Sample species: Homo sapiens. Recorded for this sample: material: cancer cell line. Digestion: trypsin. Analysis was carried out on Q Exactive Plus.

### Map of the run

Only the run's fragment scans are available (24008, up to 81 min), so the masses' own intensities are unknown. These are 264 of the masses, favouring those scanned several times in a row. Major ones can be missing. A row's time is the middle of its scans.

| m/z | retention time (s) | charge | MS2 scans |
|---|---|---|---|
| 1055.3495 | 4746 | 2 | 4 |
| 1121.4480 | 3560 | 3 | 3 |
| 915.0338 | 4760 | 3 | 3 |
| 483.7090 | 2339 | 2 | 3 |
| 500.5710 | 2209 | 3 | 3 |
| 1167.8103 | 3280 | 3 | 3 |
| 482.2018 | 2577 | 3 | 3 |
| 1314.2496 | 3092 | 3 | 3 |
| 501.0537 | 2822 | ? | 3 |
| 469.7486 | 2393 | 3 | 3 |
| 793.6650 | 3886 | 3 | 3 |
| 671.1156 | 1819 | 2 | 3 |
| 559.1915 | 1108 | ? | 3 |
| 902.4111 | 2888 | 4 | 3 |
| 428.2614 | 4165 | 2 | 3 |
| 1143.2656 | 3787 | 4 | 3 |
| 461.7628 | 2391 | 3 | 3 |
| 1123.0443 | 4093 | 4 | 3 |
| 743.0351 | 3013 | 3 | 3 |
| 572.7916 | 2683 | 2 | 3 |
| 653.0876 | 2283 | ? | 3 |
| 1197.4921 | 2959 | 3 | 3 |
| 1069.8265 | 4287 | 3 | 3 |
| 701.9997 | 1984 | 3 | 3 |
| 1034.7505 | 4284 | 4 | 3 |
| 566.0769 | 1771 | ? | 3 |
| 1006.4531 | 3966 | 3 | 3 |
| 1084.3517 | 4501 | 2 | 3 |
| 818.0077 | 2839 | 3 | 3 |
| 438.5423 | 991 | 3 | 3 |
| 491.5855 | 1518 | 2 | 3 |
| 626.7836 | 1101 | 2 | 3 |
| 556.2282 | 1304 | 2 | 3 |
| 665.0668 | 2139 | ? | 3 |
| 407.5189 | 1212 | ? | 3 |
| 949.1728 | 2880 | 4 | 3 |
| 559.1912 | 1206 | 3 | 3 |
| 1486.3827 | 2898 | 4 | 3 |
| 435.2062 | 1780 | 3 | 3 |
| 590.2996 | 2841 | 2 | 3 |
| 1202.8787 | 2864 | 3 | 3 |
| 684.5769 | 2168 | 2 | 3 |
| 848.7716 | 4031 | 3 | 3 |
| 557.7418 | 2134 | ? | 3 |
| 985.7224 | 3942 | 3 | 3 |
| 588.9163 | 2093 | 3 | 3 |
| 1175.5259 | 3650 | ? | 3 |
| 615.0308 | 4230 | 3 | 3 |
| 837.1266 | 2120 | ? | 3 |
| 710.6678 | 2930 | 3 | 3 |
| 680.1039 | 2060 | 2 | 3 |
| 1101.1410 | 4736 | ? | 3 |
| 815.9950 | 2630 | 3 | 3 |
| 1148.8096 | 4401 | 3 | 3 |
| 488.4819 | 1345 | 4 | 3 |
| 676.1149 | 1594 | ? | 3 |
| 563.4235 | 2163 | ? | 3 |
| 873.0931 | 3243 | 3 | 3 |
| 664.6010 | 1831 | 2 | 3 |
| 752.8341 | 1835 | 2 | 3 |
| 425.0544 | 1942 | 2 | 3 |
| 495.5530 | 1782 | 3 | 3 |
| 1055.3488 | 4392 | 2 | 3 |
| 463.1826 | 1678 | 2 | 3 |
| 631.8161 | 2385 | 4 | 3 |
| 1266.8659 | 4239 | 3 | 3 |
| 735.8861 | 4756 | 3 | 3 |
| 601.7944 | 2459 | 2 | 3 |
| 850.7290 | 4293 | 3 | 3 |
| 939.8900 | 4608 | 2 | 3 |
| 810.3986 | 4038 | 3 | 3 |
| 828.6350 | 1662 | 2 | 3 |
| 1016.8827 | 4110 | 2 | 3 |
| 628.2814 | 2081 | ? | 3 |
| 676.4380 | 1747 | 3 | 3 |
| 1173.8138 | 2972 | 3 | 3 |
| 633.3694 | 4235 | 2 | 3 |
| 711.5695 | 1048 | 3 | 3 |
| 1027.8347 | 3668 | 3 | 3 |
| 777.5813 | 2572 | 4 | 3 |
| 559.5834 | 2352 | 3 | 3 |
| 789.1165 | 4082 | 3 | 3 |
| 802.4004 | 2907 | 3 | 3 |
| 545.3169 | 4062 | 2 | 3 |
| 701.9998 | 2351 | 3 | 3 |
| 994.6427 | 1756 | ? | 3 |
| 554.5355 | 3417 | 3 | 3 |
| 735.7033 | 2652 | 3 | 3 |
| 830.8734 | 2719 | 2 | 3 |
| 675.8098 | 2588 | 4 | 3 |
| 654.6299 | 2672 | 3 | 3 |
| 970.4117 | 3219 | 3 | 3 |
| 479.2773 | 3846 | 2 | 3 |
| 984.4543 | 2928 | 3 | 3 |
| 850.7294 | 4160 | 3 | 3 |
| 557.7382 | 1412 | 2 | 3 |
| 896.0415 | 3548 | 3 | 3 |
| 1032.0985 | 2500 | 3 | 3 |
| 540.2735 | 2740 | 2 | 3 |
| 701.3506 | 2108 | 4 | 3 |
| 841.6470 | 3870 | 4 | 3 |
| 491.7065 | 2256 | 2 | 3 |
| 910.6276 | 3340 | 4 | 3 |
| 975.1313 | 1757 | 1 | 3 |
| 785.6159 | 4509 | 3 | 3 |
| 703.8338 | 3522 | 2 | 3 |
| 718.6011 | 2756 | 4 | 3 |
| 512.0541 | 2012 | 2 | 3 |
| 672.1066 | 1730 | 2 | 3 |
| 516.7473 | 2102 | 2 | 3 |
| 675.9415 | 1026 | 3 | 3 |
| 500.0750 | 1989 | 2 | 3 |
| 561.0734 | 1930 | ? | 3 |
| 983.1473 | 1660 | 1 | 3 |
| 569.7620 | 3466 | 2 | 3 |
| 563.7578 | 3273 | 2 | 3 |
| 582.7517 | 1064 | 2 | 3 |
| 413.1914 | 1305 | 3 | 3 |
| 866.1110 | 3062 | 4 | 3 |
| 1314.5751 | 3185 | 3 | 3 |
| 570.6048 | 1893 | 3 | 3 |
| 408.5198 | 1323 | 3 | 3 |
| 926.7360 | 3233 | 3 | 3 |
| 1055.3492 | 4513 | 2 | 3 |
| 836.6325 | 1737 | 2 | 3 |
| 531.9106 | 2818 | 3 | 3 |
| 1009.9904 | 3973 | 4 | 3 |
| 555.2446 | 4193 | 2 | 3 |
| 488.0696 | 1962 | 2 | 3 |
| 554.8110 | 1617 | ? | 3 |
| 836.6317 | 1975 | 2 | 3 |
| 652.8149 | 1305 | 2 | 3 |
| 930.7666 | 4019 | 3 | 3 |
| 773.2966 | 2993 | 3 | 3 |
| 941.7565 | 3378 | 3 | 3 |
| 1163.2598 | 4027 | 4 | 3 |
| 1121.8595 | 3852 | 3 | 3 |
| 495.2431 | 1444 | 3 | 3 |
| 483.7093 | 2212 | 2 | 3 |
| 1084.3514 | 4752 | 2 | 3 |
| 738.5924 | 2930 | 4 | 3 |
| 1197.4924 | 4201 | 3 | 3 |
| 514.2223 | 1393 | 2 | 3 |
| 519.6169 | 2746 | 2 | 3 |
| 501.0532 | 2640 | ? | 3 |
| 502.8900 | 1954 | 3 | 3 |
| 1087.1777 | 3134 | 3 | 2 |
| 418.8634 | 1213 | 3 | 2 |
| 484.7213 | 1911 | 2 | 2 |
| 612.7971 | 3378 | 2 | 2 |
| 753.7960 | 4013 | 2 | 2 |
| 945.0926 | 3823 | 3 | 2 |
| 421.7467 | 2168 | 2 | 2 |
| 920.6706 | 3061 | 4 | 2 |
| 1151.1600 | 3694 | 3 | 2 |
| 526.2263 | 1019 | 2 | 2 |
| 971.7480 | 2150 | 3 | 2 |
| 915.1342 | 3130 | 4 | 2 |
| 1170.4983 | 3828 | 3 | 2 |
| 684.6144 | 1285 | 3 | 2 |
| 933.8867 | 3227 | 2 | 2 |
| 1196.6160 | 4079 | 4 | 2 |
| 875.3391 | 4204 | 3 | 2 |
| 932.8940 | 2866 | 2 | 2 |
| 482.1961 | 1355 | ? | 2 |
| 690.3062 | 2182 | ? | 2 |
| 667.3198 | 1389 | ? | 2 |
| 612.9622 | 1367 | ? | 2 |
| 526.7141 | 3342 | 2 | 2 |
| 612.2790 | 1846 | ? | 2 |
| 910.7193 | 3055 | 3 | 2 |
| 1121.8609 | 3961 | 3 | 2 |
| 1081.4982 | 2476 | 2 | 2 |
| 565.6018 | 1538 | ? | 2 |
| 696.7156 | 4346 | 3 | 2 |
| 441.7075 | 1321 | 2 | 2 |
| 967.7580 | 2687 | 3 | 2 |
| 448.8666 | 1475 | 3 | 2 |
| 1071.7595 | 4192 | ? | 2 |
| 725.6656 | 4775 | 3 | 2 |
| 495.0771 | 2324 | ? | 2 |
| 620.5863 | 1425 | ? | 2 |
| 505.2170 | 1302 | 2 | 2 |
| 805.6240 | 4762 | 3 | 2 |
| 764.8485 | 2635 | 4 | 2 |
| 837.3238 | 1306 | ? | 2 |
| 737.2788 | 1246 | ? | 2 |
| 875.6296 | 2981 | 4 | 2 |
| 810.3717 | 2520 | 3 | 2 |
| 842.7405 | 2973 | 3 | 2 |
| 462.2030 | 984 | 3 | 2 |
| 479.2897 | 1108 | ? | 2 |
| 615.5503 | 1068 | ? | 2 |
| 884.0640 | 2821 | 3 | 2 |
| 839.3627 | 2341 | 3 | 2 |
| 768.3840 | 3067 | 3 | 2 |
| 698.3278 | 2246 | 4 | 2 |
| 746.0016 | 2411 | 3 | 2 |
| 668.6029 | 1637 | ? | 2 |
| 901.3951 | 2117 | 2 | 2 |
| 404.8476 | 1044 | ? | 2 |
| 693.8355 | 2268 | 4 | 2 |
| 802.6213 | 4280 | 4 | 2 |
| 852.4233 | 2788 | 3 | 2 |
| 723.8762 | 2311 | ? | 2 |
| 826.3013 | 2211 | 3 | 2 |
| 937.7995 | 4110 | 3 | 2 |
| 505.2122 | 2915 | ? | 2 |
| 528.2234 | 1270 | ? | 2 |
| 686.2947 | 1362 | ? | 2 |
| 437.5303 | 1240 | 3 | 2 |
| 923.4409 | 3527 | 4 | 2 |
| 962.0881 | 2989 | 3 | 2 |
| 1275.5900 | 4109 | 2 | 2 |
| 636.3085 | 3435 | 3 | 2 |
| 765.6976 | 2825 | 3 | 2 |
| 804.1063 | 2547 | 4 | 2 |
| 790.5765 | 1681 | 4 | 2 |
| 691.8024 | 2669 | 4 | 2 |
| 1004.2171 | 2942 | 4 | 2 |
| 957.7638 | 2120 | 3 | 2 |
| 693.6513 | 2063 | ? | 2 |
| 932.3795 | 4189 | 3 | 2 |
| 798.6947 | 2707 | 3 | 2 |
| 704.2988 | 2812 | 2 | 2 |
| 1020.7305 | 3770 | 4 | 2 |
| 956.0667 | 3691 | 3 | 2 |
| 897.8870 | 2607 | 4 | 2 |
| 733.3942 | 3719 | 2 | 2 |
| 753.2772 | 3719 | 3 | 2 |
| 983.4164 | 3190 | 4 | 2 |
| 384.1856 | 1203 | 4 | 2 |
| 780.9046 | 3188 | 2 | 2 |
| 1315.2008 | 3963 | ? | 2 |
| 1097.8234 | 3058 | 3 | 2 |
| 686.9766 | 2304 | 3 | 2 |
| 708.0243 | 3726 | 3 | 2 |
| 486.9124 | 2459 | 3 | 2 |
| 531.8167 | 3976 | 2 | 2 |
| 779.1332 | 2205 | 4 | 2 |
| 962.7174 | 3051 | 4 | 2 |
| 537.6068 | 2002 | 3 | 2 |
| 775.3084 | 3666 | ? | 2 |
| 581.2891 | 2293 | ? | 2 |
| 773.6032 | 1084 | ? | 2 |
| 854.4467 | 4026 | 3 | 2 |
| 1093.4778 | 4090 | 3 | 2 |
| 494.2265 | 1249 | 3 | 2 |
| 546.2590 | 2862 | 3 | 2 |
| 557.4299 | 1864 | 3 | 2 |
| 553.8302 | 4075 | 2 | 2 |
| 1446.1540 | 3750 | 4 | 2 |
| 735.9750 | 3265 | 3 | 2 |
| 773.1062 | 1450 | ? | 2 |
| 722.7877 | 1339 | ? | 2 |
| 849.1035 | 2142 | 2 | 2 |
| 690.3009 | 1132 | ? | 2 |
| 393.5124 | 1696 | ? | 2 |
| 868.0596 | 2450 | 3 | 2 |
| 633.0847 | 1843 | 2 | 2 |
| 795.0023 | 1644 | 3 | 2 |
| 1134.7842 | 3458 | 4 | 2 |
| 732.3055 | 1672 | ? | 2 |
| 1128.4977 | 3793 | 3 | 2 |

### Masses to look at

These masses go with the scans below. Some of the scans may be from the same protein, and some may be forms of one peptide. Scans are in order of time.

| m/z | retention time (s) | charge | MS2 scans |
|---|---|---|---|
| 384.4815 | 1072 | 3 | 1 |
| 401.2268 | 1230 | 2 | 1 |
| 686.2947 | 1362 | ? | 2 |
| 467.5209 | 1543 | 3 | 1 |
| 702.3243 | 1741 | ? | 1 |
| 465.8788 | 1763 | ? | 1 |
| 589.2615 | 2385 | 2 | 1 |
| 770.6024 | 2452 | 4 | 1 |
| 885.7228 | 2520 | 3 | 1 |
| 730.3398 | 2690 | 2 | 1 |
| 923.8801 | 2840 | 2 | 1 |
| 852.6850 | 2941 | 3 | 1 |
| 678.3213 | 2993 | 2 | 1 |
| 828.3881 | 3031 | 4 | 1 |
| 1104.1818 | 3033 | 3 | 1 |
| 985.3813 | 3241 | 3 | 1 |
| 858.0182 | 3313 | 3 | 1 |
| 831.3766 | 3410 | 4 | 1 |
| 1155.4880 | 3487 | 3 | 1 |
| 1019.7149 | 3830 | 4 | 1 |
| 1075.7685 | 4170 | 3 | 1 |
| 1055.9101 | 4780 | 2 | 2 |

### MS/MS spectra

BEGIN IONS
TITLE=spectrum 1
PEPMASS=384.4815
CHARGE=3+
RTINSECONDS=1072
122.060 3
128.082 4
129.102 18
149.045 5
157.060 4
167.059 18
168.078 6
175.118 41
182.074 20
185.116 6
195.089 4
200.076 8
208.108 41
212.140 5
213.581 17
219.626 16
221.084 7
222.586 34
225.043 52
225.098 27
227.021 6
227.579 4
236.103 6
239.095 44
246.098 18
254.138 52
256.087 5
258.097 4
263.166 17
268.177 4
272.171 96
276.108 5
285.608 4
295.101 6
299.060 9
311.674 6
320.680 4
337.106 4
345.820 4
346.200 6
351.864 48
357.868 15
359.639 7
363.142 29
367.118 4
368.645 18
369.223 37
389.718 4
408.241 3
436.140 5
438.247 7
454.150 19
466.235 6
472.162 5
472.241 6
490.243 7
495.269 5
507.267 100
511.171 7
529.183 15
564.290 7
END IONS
Peak identities: 175.118 = y1; 272.171 = y2; 369.223 = y3; 185.116 = y3^2+; 225.098 = b2; 472.162 = b4; 529.183 = b5; 438.247 = y4-98; 219.626 = y4-98^2+; 367.118 = b3-18; 454.150 = b4-18; 227.579 = b4-18^2+; 511.171 = b5-18; 256.087 = b5-18^2+
ID: HSC[+57.0215]SGSS[+79.9663]PPR
Confidence in the match: good, 95%
Other possibilities: nothing close

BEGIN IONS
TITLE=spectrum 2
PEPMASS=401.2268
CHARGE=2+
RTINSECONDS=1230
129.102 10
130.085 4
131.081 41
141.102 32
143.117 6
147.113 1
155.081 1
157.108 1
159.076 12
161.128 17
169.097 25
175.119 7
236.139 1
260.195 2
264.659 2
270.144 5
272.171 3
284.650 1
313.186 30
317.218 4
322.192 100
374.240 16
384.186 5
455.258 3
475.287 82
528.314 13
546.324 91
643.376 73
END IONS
Peak identities: 147.113 = y1; 475.287 = y4; 546.324 = y5; 643.376 = y6; 322.192 = y6^2+; 159.076 = b2; 129.102 = y1-18; 130.085 = y1-17; 528.314 = y5-18; 264.659 = y5-18^2+; 313.186 = y6-18^2+; 131.081 = a2; 141.102 = int(AP-28); 169.097 = int(AP)
ID: SAPAAEKK
Confidence in the match: firm, 98%
Other possibilities: nothing close

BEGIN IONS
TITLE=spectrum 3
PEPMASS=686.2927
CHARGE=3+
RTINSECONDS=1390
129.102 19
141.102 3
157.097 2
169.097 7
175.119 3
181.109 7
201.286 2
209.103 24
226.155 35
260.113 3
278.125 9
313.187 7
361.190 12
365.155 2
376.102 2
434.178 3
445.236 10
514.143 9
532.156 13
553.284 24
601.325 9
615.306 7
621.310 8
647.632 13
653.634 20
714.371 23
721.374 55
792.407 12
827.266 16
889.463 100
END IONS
Peak identities: 175.119 = y1; 553.284 = y5; 721.374 = y7; 361.190 = y7^2+; 792.407 = y8; 889.463 = y9; 445.236 = y9^2+; 601.325 = y12^2+; 714.371 = y14^2+; 209.103 = b2; 376.102 = b3; 278.125 = b3-98; 365.155 = b4-98; 532.156 = b5-98; 181.109 = a2; 653.634 = p-98^3+; 141.102 = int(PA-28); 169.097 = int(PA); 226.155 = int(PK); 313.187 = int(SPK)
ID: HAS[+79.9663]SS[+79.9663]PESPKPAPAPGSHR
Confidence in the match: good, 85%
Other possibilities: HASS[+79.9663]S[+79.9663]PESPKPAPAPGSHR (speculative, 10%)
The peaks do not settle the modification site.

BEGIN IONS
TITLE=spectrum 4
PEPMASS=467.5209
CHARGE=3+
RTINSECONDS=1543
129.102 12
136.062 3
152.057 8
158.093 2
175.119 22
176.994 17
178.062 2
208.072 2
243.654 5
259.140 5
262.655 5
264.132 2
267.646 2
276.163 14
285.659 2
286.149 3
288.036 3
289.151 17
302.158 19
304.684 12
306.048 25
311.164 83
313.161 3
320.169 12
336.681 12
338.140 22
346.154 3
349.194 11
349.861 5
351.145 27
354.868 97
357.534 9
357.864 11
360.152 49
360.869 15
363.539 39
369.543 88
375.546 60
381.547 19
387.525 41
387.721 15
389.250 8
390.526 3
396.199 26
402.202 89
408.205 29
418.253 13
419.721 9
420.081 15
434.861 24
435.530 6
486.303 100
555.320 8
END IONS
Peak identities: 175.119 = y1; 276.163 = y2; 389.250 = y3; 486.303 = y4; 243.654 = y4^2+; 158.093 = y1-17; 259.140 = y2-17; 555.320 = y5-98; 313.161 = b3-98; 434.861 = p-98^3+
ID: S[+79.9663]RSRT[+79.9663]S[+79.9663]PITR
Confidence in the match: speculative, 25%
Other possibilities: S[+79.9663]RS[+79.9663]RTS[+79.9663]PITR (speculative, 20%); SRS[+79.9663]RT[+79.9663]S[+79.9663]PITR (speculative, 15%)
The peaks do not settle the modification site.

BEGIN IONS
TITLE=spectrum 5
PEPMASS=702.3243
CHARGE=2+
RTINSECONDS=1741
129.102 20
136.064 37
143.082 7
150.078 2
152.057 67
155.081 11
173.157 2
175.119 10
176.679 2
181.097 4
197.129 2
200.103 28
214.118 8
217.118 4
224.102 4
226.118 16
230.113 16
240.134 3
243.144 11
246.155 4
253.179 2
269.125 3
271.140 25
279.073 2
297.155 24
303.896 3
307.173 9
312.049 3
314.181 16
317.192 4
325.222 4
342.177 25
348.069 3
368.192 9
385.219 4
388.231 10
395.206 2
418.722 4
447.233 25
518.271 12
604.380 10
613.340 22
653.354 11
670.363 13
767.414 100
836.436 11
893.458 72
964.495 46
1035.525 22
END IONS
Peak identities: 175.119 = y1; 246.155 = y2; 317.192 = y3; 388.231 = y4; 613.340 = y7; 670.363 = y8; 767.414 = y9; 200.103 = b3; 271.140 = b4; 342.177 = b5; 836.436 = y10-98; 418.722 = y10-98^2+; 893.458 = y11-98; 447.233 = y11-98^2+; 964.495 = y12-98; 1035.525 = y13-98; 518.271 = y13-98^2+; 395.206 = b6-18; 243.144 = a4; 314.181 = a5; 143.082 = int(AA); 155.081 = int(PG); 214.118 = int(AAA); 226.118 = int(PGA); 297.155 = int(PGAA); 368.192 = int(PGAAA)
ID: GAAAAAGS[+79.9663]PGPGAAAAR
Confidence in the match: firm, 99%
Other possibilities: nothing close

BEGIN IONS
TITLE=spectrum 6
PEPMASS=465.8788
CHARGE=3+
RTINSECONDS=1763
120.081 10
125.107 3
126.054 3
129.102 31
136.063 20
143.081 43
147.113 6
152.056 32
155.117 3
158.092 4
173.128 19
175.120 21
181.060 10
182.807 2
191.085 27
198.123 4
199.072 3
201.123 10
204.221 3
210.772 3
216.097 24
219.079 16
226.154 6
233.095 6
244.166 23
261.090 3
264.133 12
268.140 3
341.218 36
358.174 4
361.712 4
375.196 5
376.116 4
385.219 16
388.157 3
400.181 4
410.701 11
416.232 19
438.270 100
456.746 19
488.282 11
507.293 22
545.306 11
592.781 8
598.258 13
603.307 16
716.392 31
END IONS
Peak identities: 147.113 = y1; 244.166 = y2; 341.218 = y3; 438.270 = y4; 410.701 = y7^2+; 598.258 = y10^2+; 201.123 = b2; 129.102 = y1-18; 226.154 = y2-18; 507.293 = y5-98; 361.712 = y7-98^2+; 592.781 = y11-98^2+; 173.128 = a2; 376.116 = int(MED)
ID: LSMEDSKS[+79.9663]PPPK
Confidence in the match: good, 85%
Other possibilities: LSMEDS[+79.9663]KSPPPK (speculative, 10%)
The peaks do not settle the modification site.
Probable co-eluting peptide: SQLDINNK [z=2] - 216.097 = b2; 375.196 = y3; 488.282 = y4; 603.307 = y5; 716.392 = y6

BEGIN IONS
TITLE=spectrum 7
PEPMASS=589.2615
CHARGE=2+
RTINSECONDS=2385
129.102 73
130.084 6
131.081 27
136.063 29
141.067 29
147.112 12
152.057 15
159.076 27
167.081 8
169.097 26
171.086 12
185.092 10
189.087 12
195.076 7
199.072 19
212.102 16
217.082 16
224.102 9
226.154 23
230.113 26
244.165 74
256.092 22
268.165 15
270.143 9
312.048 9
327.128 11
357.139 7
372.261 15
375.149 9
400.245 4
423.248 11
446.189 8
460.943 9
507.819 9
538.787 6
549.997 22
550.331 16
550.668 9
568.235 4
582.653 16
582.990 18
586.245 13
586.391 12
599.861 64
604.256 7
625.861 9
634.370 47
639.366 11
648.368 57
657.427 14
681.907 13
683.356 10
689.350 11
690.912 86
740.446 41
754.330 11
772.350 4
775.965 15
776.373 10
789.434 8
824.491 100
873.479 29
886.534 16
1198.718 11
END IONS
Peak identities: nothing assigned
ID: no reliable match

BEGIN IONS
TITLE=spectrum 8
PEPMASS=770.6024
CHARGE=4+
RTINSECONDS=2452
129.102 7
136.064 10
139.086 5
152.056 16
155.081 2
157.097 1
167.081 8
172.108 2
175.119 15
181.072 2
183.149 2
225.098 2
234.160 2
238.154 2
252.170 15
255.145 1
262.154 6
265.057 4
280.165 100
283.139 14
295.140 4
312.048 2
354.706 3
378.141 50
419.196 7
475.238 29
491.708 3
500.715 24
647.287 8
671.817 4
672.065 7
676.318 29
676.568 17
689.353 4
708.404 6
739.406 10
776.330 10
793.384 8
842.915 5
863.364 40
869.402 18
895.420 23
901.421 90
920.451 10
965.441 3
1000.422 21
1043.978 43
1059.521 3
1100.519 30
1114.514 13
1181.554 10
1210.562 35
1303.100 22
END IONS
Peak identities: 175.119 = y1; 475.238 = y3; 647.287 = y5; 776.330 = y6; 863.364 = y7; 1000.422 = y8; 500.715 = y8^2+; 1043.978 = y19^2+; 1100.519 = y20^2+; 1210.562 = y22^2+; 901.421 = y25^3+; 676.318 = y25^4+; 265.057 = b2; 378.141 = b3; 491.708 = y8-18^2+; 167.081 = b2-98; 280.165 = b3-98; 155.081 = int(PG); 225.098 = int(HS); 283.139 = int(PGQ); 676.568 = y25^4+ iso1
ID: S[+79.9663]PIPGQGYLGTERPSSVSSVHSEGDYHR
Confidence in the match: good, 90%
Other possibilities: nothing close

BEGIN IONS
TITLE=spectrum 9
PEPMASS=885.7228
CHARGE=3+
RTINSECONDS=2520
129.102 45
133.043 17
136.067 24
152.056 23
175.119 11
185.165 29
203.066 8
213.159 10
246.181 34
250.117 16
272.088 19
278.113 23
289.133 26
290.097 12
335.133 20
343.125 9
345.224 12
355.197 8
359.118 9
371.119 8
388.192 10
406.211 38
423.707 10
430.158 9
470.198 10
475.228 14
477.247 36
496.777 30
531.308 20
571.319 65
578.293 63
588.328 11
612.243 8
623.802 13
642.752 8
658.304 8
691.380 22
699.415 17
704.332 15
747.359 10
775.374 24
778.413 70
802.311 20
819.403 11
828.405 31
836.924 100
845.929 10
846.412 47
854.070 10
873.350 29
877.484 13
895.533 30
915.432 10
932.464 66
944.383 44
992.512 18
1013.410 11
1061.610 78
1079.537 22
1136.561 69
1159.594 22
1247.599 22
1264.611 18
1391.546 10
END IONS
Peak identities: 246.181 = y2; 406.211 = y3; 477.247 = y4; 578.293 = y5; 691.380 = y6; 778.413 = y7; 877.484 = y8; 992.512 = y9; 1079.537 = y10; 1136.561 = y11; 1264.611 = y12; 802.311 = b7; 873.350 = b8; 944.383 = b9; 1391.546 = b14; 1247.599 = y12-17; 623.802 = y12-18^2+; 475.228 = b5-98; 704.332 = b7-98; 775.374 = b8-98; 388.192 = b8-98^2+; 846.412 = b9-98; 423.707 = b9-98^2+; 1013.410 = b10-18; 203.066 = int(SD); 272.088 = int(SSD-18); 289.133 = int(C[+57.0215]K); 290.097 = int(SSD); 133.043 = immonium C(cam)
ID: KGGS[+79.9663]YTQAASSDSAQGSDVSLTAC[+57.0215]KV
Confidence in the match: fair, 80%
Other possibilities: KGGSYT[+79.9663]QAASSDSAQGSDVSLTAC[+57.0215]KV (speculative, 20%)
The peaks do not settle the modification site.

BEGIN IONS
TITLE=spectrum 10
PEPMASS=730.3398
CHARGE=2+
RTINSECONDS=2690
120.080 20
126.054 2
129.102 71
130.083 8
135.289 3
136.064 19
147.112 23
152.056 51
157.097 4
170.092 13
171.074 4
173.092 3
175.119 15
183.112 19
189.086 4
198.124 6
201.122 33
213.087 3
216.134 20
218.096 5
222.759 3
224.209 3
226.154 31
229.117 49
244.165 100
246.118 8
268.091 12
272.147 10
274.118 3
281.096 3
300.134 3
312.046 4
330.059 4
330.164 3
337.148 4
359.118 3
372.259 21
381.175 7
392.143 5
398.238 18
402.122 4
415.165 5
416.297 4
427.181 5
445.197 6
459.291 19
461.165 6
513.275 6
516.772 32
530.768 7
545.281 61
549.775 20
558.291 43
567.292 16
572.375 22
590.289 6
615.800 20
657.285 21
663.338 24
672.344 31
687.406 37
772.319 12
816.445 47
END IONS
Peak identities: 147.112 = y1; 244.165 = y2; 372.259 = y3; 459.291 = y4; 572.375 = y5; 687.406 = y6; 816.445 = y7; 229.117 = b2; 330.164 = b3; 657.285 = b11^2+; 129.102 = y1-18; 226.154 = y2-18; 516.772 = y9-98^2+; 567.292 = y10-98^2+; 201.122 = a2; 198.124 = int(SK-18); 216.134 = int(SK); 392.143 = int(FED); 120.080 = immonium F
ID: LDTS[+79.9663]FEDLSKPK
Confidence in the match: firm, 98%
Other possibilities: nothing close

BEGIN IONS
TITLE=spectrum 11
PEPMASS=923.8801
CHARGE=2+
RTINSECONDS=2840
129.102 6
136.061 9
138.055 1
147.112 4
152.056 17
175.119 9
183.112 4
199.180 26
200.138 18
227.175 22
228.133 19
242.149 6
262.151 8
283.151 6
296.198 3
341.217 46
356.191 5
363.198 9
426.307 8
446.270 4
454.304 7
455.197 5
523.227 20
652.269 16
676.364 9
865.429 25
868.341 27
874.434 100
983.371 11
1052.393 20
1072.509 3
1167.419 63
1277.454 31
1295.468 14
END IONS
Peak identities: 175.119 = y1; 262.151 = y2; 363.198 = y3; 523.227 = y4; 652.269 = y5; 868.341 = y7; 983.371 = y8; 227.175 = b2; 341.217 = b3; 454.304 = b4; 1052.393 = y9-98; 1167.419 = y10-98; 1295.468 = y11-98; 199.180 = a2; 426.307 = a4; 200.138 = int(LN-28); 228.133 = int(LN); 242.149 = int(LQ); 356.191 = int(NLQ)
ID: LLNLQDS[+79.9663]DSEEC[+57.0215]TSR
Confidence in the match: firm, 99%
Other possibilities: nothing close

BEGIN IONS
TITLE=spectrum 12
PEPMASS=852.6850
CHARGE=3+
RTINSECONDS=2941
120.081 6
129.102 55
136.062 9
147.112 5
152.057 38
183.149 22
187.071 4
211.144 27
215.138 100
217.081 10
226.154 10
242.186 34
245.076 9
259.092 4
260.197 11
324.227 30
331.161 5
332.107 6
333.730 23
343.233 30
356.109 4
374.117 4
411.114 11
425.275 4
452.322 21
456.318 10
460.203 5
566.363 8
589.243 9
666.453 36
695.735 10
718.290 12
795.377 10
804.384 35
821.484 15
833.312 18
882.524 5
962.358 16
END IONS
Peak identities: 215.138 = y2; 343.233 = y3; 456.318 = y4; 666.453 = y6; 333.730 = y6^2+; 882.524 = y8; 331.161 = b3; 460.203 = b4; 589.243 = b5; 718.290 = b6; 833.312 = b7; 962.358 = b8; 695.735 = b12-98^2+; 183.149 = int(PI-28); 187.071 = int(DA); 211.144 = int(PI); 217.081 = int(DT); 226.154 = int(KP); 242.186 = int(LK); 245.076 = int(DE); 259.092 = int(EE); 324.227 = int(PIL); 332.107 = int(DDT); 356.109 = int(DEE-18); 374.117 = int(DEE); 425.275 = int(TPIL); 452.322 = int(PILK)
ID: SKDEEEDEES[+79.9663]DDADDTPILKPV
Confidence in the match: good, 90%
Other possibilities: SKDEEEDEESDDADDT[+79.9663]PILKPV (speculative, 10%)
The peaks do not settle the modification site.

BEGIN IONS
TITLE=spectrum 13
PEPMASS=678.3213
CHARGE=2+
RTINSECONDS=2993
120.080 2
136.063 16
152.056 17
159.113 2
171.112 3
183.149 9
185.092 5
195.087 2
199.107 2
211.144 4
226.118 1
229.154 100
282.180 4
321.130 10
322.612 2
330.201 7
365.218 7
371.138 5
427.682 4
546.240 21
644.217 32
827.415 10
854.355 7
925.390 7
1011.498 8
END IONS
Peak identities: 229.154 = y2; 330.201 = y3; 195.087 = b2; 644.217 = b6; 322.612 = b6^2+; 371.138 = b7^2+; 854.355 = b8; 427.682 = b8^2+; 925.390 = b9; 211.144 = y2-18; 321.130 = b4-98; 546.240 = b6-98; 827.415 = b9-98; 171.112 = int(TP-28); 199.107 = int(TP); 226.118 = int(PQ); 282.180 = int(PLA)
ID: HGGS[+79.9663]PQPLATTPL
Confidence in the match: firm, 99%
Other possibilities: nothing close

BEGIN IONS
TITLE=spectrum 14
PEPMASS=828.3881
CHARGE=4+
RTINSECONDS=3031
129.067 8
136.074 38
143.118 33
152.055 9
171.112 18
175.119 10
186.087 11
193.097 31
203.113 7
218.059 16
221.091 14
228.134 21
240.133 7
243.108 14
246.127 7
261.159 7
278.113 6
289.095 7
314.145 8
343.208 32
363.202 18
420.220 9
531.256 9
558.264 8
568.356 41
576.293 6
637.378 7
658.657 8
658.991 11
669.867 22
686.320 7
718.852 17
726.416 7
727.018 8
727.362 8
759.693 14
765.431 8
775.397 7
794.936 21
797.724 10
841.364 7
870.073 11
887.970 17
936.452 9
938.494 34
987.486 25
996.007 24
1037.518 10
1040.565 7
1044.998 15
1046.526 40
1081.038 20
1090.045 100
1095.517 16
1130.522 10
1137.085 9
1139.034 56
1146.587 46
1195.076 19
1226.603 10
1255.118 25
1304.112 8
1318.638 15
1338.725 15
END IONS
Peak identities: 175.119 = y1; 343.208 = y3; 568.356 = y5; 718.852 = y12^2+; 775.397 = y13^2+; 987.486 = y17^2+; 658.657 = y17^3+; 1044.998 = y18^2+; 1095.517 = y19^2+; 1139.034 = y20^2+; 759.693 = y20^3+; 1304.112 = y23^2+; 171.112 = b2; 228.134 = b3; 637.378 = y6-98; 765.431 = y7-98; 1040.565 = y9-98; 1338.725 = y12-98; 669.867 = y12-98^2+; 794.936 = y14-98^2+; 887.970 = y16-98^2+; 938.494 = y17-98^2+; 996.007 = y18-98^2+; 1046.526 = y19-98^2+; 1090.045 = y20-98^2+; 1130.522 = y20-17^2+; 1146.587 = y21-98^2+; 1226.603 = y22-98^2+; 1255.118 = y23-98^2+; 558.264 = b6-18; 686.320 = b8-18; 143.118 = a2; 129.067 = int(GA); 186.087 = int(GQ); 193.097 = int(GY-28); 218.059 = int(GC[+57.0215]); 221.091 = int(GY); 243.108 = int(GQG); 278.113 = int(GYG); 289.095 = int(AGC[+57.0215]); 314.145 = int(GQGA); 136.074 = immonium Y; 658.991 = y17^3+ iso1
ID: GIGYGQGAGC[+57.0215]LSTDTGEHLGLQFQQS[+79.9663]PKPAR
Confidence in the match: firm, 99%
Other possibilities: nothing close

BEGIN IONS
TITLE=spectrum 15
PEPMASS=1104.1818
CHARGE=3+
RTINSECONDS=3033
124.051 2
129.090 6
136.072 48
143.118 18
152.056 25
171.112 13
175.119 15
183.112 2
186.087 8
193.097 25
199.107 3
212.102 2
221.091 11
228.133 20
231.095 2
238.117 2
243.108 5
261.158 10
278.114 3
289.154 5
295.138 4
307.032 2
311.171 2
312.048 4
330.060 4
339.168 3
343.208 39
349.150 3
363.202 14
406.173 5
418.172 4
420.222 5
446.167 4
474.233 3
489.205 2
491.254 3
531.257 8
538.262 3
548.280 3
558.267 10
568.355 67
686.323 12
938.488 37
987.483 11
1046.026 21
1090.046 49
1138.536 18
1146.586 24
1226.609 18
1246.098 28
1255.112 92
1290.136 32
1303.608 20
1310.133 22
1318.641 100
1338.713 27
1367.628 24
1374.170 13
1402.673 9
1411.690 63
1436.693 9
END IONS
Same neutral mass as scan 14, in a different charge state and at about the same time. The peaks in common include scan 14's b2, b3, y1, y3, y5 and y17^2+.
Peak identities: 175.119 = y1; 343.208 = y3; 568.355 = y5; 1138.536 = y9; 1436.693 = y12; 987.483 = y17^2+; 171.112 = b2; 228.133 = b3; 1338.713 = y12-98; 938.488 = y17-98^2+; 1090.046 = y20-98^2+; 1146.586 = y21-98^2+; 1226.609 = y22-98^2+; 1255.112 = y23-98^2+; 1411.690 = y27-98^2+; 558.267 = b6-18; 686.323 = b8-18; 143.118 = a2; 186.087 = int(GQ); 193.097 = int(GY-28); 221.091 = int(GY); 243.108 = int(GQG); 278.114 = int(GYG); 349.150 = int(YGQ); 406.173 = int(GYGQ); 418.172 = int(GC[+57.0215]LS)
ID: GIGYGQGAGC[+57.0215]LSTDTGEHLGLQFQQS[+79.9663]PKPAR
Confidence in the match: good, 90%
Other possibilities: nothing close

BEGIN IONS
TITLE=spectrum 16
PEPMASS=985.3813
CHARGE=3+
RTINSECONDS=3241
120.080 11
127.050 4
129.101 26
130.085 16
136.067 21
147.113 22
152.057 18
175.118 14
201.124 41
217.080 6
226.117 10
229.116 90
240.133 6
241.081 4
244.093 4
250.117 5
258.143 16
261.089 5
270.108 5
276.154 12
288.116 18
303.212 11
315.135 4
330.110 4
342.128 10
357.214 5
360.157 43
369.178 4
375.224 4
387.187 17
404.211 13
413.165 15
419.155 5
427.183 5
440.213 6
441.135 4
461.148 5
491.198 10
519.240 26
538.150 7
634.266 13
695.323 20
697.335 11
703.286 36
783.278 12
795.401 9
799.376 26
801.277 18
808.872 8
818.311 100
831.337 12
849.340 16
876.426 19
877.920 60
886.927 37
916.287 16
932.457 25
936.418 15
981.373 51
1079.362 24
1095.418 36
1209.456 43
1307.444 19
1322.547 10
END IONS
Peak identities: 147.113 = y1; 276.154 = y2; 404.211 = y3; 519.240 = y4; 634.266 = y5; 801.277 = y6; 916.287 = y7; 1079.362 = y8; 1307.444 = y10; 229.116 = b2; 360.157 = b3; 491.198 = b4; 849.340 = b8; 129.101 = y1-18; 130.085 = y1-17; 258.143 = y2-18; 387.187 = y3-17; 703.286 = y6-98; 818.311 = y7-98; 981.373 = y8-98; 1095.418 = y9-98; 1209.456 = y10-98; 1322.547 = y11-98; 831.337 = b8-18; 201.124 = a2; 217.080 = int(SE); 244.093 = int(DQ); 261.089 = int(EM); 270.108 = int(SEA-18); 288.116 = int(SEA); 419.155 = int(MSEA)
ID: VEMMSEAALNGNGDDLNNYDS[+79.9663]DDQEK
Confidence in the match: firm, 99%
Other possibilities: nothing close

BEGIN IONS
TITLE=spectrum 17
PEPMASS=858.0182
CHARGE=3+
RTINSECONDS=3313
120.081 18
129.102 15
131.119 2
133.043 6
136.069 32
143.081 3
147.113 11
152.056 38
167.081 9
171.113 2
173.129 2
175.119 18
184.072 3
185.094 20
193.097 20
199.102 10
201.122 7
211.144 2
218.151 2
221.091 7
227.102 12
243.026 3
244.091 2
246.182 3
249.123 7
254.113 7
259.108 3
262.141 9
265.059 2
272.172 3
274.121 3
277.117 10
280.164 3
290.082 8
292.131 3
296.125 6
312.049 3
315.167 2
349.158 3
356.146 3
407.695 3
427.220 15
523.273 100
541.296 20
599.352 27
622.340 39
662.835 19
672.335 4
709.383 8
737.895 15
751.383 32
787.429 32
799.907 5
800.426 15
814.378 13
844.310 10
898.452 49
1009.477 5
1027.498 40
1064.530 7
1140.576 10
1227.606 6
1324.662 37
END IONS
Peak identities: 175.119 = y1; 523.273 = y4; 262.141 = y4^2+; 622.340 = y5; 751.383 = y6; 898.452 = y7; 1027.498 = y8; 1140.576 = y9; 1227.606 = y10; 1324.662 = y11; 662.835 = y11^2+; 221.091 = b2; 1009.477 = y8-18; 193.097 = a2; 167.081 = int(PS-18); 173.129 = int(SL-28); 185.094 = int(PS); 201.122 = int(SL); 227.102 = int(EP); 249.123 = int(EF-28); 259.108 = int(EF-18); 274.121 = int(LC[+57.0215]); 277.117 = int(EF); 290.082 = int(C[+57.0215]E); 427.220 = int(EPSL); 120.081 = immonium F; 133.043 = immonium C(cam)
ID: GYNS[+79.9663]DDNLC[+57.0215]EPSLEFEVPNHR
Confidence in the match: good, 95%
Other possibilities: nothing close

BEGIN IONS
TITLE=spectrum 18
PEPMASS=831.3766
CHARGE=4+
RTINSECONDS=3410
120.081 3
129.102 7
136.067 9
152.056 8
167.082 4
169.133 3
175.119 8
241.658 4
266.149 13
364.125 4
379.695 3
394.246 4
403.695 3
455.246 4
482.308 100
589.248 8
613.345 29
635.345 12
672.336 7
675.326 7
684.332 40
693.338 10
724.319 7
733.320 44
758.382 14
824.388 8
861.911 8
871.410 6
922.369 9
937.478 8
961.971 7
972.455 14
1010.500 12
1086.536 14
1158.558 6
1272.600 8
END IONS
Peak identities: 175.119 = y1; 482.308 = y4; 241.658 = y4^2+; 871.410 = y7; 972.455 = y8; 1158.558 = y10; 1272.600 = y11; 861.911 = y15^2+; 961.971 = y17^2+; 1010.500 = y18^2+; 364.125 = b3; 922.369 = b8; 167.082 = b2-98; 266.149 = b3-98; 394.246 = b4-98; 824.388 = b8-98; 937.478 = b9-98
ID: S[+79.9663]PVKPMDSITS[+79.9663]PSIAELHNSVTNC[+57.0215]DPPLR
Confidence in the match: good, 85%
Other possibilities: S[+79.9663]PVKPMDSIT[+79.9663]SPSIAELHNSVTNC[+57.0215]DPPLR (speculative, 15%)
The peaks do not settle the modification site.

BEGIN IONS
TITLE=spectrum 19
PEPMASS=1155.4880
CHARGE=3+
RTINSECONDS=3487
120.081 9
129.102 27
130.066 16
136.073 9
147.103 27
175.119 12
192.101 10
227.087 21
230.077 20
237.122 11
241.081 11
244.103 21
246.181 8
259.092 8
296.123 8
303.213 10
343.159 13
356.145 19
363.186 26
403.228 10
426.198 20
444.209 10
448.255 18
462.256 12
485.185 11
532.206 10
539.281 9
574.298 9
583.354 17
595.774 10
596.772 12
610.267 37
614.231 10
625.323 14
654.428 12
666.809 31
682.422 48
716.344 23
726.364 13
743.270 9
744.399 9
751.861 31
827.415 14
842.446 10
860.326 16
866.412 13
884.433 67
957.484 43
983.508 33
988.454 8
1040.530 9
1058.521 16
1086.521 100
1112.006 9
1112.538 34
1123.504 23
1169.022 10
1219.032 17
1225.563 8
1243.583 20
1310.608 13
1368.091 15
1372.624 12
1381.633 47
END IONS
Peak identities: 363.186 = y3; 462.256 = y4; 625.323 = y5; 726.364 = y6; 827.415 = y7; 884.433 = y8; 983.508 = y9; 1112.538 = y10; 1243.583 = y11; 1372.624 = y12; 583.354 = b5; 682.422 = b6; 842.446 = b7; 957.484 = b8; 1086.521 = b9; 129.102 = y1-18; 1225.563 = y11-18; 1381.633 = b12-98; 654.428 = a6; 1058.521 = a9; 241.081 = int(EE-18); 259.092 = int(EE); 356.145 = int(EPE); 485.185 = int(EPEE); 614.231 = int(PEEEE); 743.270 = int(PEEEEE); 136.073 = immonium Y
ID: RLELAVC[+57.0215]DEPS[+79.9663]EPEEEEEMEVGTTYVTDK
Confidence in the match: firm, 99%
Other possibilities: nothing close

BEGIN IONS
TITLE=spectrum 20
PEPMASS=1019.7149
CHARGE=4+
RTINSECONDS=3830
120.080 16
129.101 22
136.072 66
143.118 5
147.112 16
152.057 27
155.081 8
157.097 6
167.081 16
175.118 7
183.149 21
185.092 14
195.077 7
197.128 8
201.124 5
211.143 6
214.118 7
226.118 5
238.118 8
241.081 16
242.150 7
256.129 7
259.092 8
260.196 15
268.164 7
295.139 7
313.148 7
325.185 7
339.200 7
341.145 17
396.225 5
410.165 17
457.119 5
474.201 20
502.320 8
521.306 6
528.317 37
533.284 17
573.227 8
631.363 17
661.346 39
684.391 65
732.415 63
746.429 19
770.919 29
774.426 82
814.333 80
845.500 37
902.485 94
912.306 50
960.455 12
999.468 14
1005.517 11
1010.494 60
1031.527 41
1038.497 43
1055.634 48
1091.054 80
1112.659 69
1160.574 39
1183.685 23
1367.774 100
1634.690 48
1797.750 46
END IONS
Peak identities: 147.112 = y1; 260.196 = y2; 502.320 = y4; 631.363 = y5; 732.415 = y6; 845.500 = y7; 1055.634 = y9; 528.317 = y9^2+; 1112.659 = y10; 1183.685 = y11; 1367.774 = y13; 684.391 = y13^2+; 533.284 = b4; 661.346 = b5; 774.426 = b6; 902.485 = b7; 1031.527 = b8; 1160.574 = b9; 1634.690 = b13; 1797.750 = b14; 129.101 = y1-18; 1010.494 = y18-18^2+; 1091.054 = y21-98^2+; 746.429 = a6; 155.081 = int(PG); 157.097 = int(PS-28); 167.081 = int(PS-18); 183.149 = int(PL-28); 185.092 = int(PS); 211.143 = int(PL); 226.118 = int(PQ); 238.118 = int(PSA-18); 241.081 = int(EE-18); 242.150 = int(QI); 256.129 = int(PSA); 259.092 = int(EE); 268.164 = int(GPL); 313.148 = int(PSAG); 339.200 = int(AGPL); 341.145 = int(PQD); 120.080 = immonium F
ID: RTFQQIQEEEDDDYPGSYS[+79.9663]PQDPSAGPLLTEELIK
Confidence in the match: fair, 75%
Other possibilities: RTFQQIQEEEDDDYPGS[+79.9663]YSPQDPSAGPLLTEELIK (speculative, 20%)
The peaks do not settle the modification site.

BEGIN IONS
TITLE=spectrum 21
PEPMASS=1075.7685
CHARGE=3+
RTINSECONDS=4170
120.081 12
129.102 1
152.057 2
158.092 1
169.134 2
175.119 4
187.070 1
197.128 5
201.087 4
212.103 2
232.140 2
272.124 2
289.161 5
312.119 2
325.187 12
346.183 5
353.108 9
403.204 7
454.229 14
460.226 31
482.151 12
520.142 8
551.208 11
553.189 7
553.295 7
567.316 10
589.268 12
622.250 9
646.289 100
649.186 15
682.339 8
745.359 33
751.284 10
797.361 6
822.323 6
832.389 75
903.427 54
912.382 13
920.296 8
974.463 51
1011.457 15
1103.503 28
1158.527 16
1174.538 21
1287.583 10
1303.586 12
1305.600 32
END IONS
Peak identities: 175.119 = y1; 232.140 = y2; 289.161 = y3; 346.183 = y4; 403.204 = y5; 460.226 = y6; 589.268 = y7; 646.289 = y8; 745.359 = y9; 832.389 = y10; 903.427 = y11; 974.463 = y12; 1103.503 = y13; 1174.538 = y14; 1303.586 = y15; 197.128 = b2; 553.295 = b5; 1011.457 = b9; 1158.527 = b10; 1305.600 = b11; 158.092 = y1-17; 1287.583 = b11-18; 169.134 = a2; 187.070 = int(GE); 201.087 = int(EA); 272.124 = int(AEA); 325.187 = int(PVQ); 454.229 = int(PVQE); 567.316 = int(PVQEI); 682.339 = int(PVQEID); 120.081 = immonium F
ID: VPVQEIDDDFFPS[+79.9663]S[+79.9663]GEEAEAASVGEGGGGGR
Confidence in the match: firm, 99%
Other possibilities: nothing close

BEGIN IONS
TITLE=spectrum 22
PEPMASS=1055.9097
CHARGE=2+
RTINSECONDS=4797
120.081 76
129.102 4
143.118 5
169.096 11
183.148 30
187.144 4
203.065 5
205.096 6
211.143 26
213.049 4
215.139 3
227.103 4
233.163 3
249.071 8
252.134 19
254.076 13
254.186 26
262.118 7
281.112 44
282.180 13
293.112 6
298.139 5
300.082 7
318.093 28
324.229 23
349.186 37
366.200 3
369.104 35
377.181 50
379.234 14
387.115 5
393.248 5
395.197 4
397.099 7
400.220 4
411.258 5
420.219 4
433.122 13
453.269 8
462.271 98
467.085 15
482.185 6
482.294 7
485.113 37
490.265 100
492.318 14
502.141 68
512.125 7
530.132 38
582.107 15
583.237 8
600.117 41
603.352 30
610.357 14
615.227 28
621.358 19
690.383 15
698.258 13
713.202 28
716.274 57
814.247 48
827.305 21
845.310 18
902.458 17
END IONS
Peak identities: 249.071 = y2; 227.103 = b2; 298.139 = b3; 395.197 = b4; 621.358 = b6; 318.093 = y3-98; 433.122 = y4-98; 600.117 = y5-98; 713.202 = y6-98; 814.247 = y7-98; 377.181 = b4-18; 490.265 = b5-18; 603.352 = b6-18; 690.383 = b7-18; 282.180 = int(APL); 324.229 = int(PLL); 379.234 = int(PAPL); 400.220 = int(LSAQ); 411.258 = int(PLLS); 482.294 = int(PLLSA); 492.318 = int(PAPLL); 610.357 = int(PLLSAQ)
ID: EPAPLLSAQYETLS[+79.9663]DS[+79.9663]DD
Confidence in the match: fair, 70%
Other possibilities: EPAPLLS[+79.9663]AQYETLSDS[+79.9663]DD (speculative, 20%); EPAPLLSAQYET[+79.9663]LSDS[+79.9663]DD (speculative, 5%)
The peaks do not settle the modification site.

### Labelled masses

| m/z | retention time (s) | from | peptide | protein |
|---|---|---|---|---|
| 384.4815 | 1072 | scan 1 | HSC[+57.0215]SGSS[+79.9663]PPR | SRRM2 |
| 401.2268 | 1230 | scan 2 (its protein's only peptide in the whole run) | SAPAAEKK | GATAD1 (rests on one peptide) |
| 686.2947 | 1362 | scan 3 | HAS[+79.9663]SS[+79.9663]PESPKPAPAPGSHR (site uncertain) | SRRM2 |
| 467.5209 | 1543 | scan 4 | S[+79.9663]RSRT[+79.9663]S[+79.9663]PITR (only a guess) | SRRM2, if the peptide is right |
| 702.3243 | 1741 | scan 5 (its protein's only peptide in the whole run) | GAAAAAGS[+79.9663]PGPGAAAAR | FOXD2 (rests on one peptide) |
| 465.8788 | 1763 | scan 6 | LSMEDSKS[+79.9663]PPPK (site uncertain) | RPRD1B |
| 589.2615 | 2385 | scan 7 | no label | - |
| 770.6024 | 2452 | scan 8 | S[+79.9663]PIPGQGYLGTERPSSVSSVHSEGDYHR | NCOR1 |
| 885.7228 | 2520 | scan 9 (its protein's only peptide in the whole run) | KGGS[+79.9663]YTQAASSDSAQGSDVSLTAC[+57.0215]KV (site uncertain) | HLA-A (rests on one peptide) |
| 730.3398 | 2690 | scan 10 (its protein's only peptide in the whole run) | LDTS[+79.9663]FEDLSKPK | RPP38 (rests on one peptide) |
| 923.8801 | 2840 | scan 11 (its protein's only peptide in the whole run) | LLNLQDS[+79.9663]DSEEC[+57.0215]TSR | EPC2 (rests on one peptide) |
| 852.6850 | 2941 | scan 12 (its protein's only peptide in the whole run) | SKDEEEDEES[+79.9663]DDADDTPILKPV (site uncertain) | KAT6A (rests on one peptide) |
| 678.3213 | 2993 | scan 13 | HGGS[+79.9663]PQPLATTPL | SRRM2 |
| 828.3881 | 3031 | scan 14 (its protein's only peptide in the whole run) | GIGYGQGAGC[+57.0215]LSTDTGEHLGLQFQQS[+79.9663]PKPAR | CSRP3 (rests on one peptide) |
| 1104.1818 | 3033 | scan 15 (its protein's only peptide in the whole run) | GIGYGQGAGC[+57.0215]LSTDTGEHLGLQFQQS[+79.9663]PKPAR | CSRP3 (rests on one peptide) |
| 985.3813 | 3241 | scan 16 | VEMMSEAALNGNGDDLNNYDS[+79.9663]DDQEK | CLIP1 |
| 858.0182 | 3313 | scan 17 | GYNS[+79.9663]DDNLC[+57.0215]EPSLEFEVPNHR | CCDC88C |
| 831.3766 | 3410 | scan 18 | S[+79.9663]PVKPMDSITS[+79.9663]PSIAELHNSVTNC[+57.0215]DPPLR (site uncertain) | ZEB2 |
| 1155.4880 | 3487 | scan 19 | RLELAVC[+57.0215]DEPS[+79.9663]EPEEEEEMEVGTTYVTDK | MSH6 |
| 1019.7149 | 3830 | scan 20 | RTFQQIQEEEDDDYPGSYS[+79.9663]PQDPSAGPLLTEELIK (site uncertain) | RPRD1B |
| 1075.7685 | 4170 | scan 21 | VPVQEIDDDFFPS[+79.9663]S[+79.9663]GEEAEAASVGEGGGGGR | ERCC6 |
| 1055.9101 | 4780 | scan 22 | EPAPLLSAQYETLS[+79.9663]DS[+79.9663]DD (site uncertain) | NCOR1 |

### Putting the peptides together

- Scans 1, 3 and 13: 3 peptides of Serine/arginine repetitive matrix protein 2 (SRRM2, Q9UQ35). These scans cover residues 374-386, 433-451 and 889-898 of its 2752 residues. Scan 4 may belong here too.
- Scans 6 and 20: 2 peptides of Regulation of nuclear pre-mRNA domain-containing protein 1B (RPRD1B, Q9NQG5). These scans cover residues 127-138 and 148-182 of its 326 residues.
- Scans 8 and 22: 2 peptides of Nuclear receptor corepressor 1 (NCOR1, O75376). These scans cover residues 2337-2364 and 2423-2440 of its 2440 residues.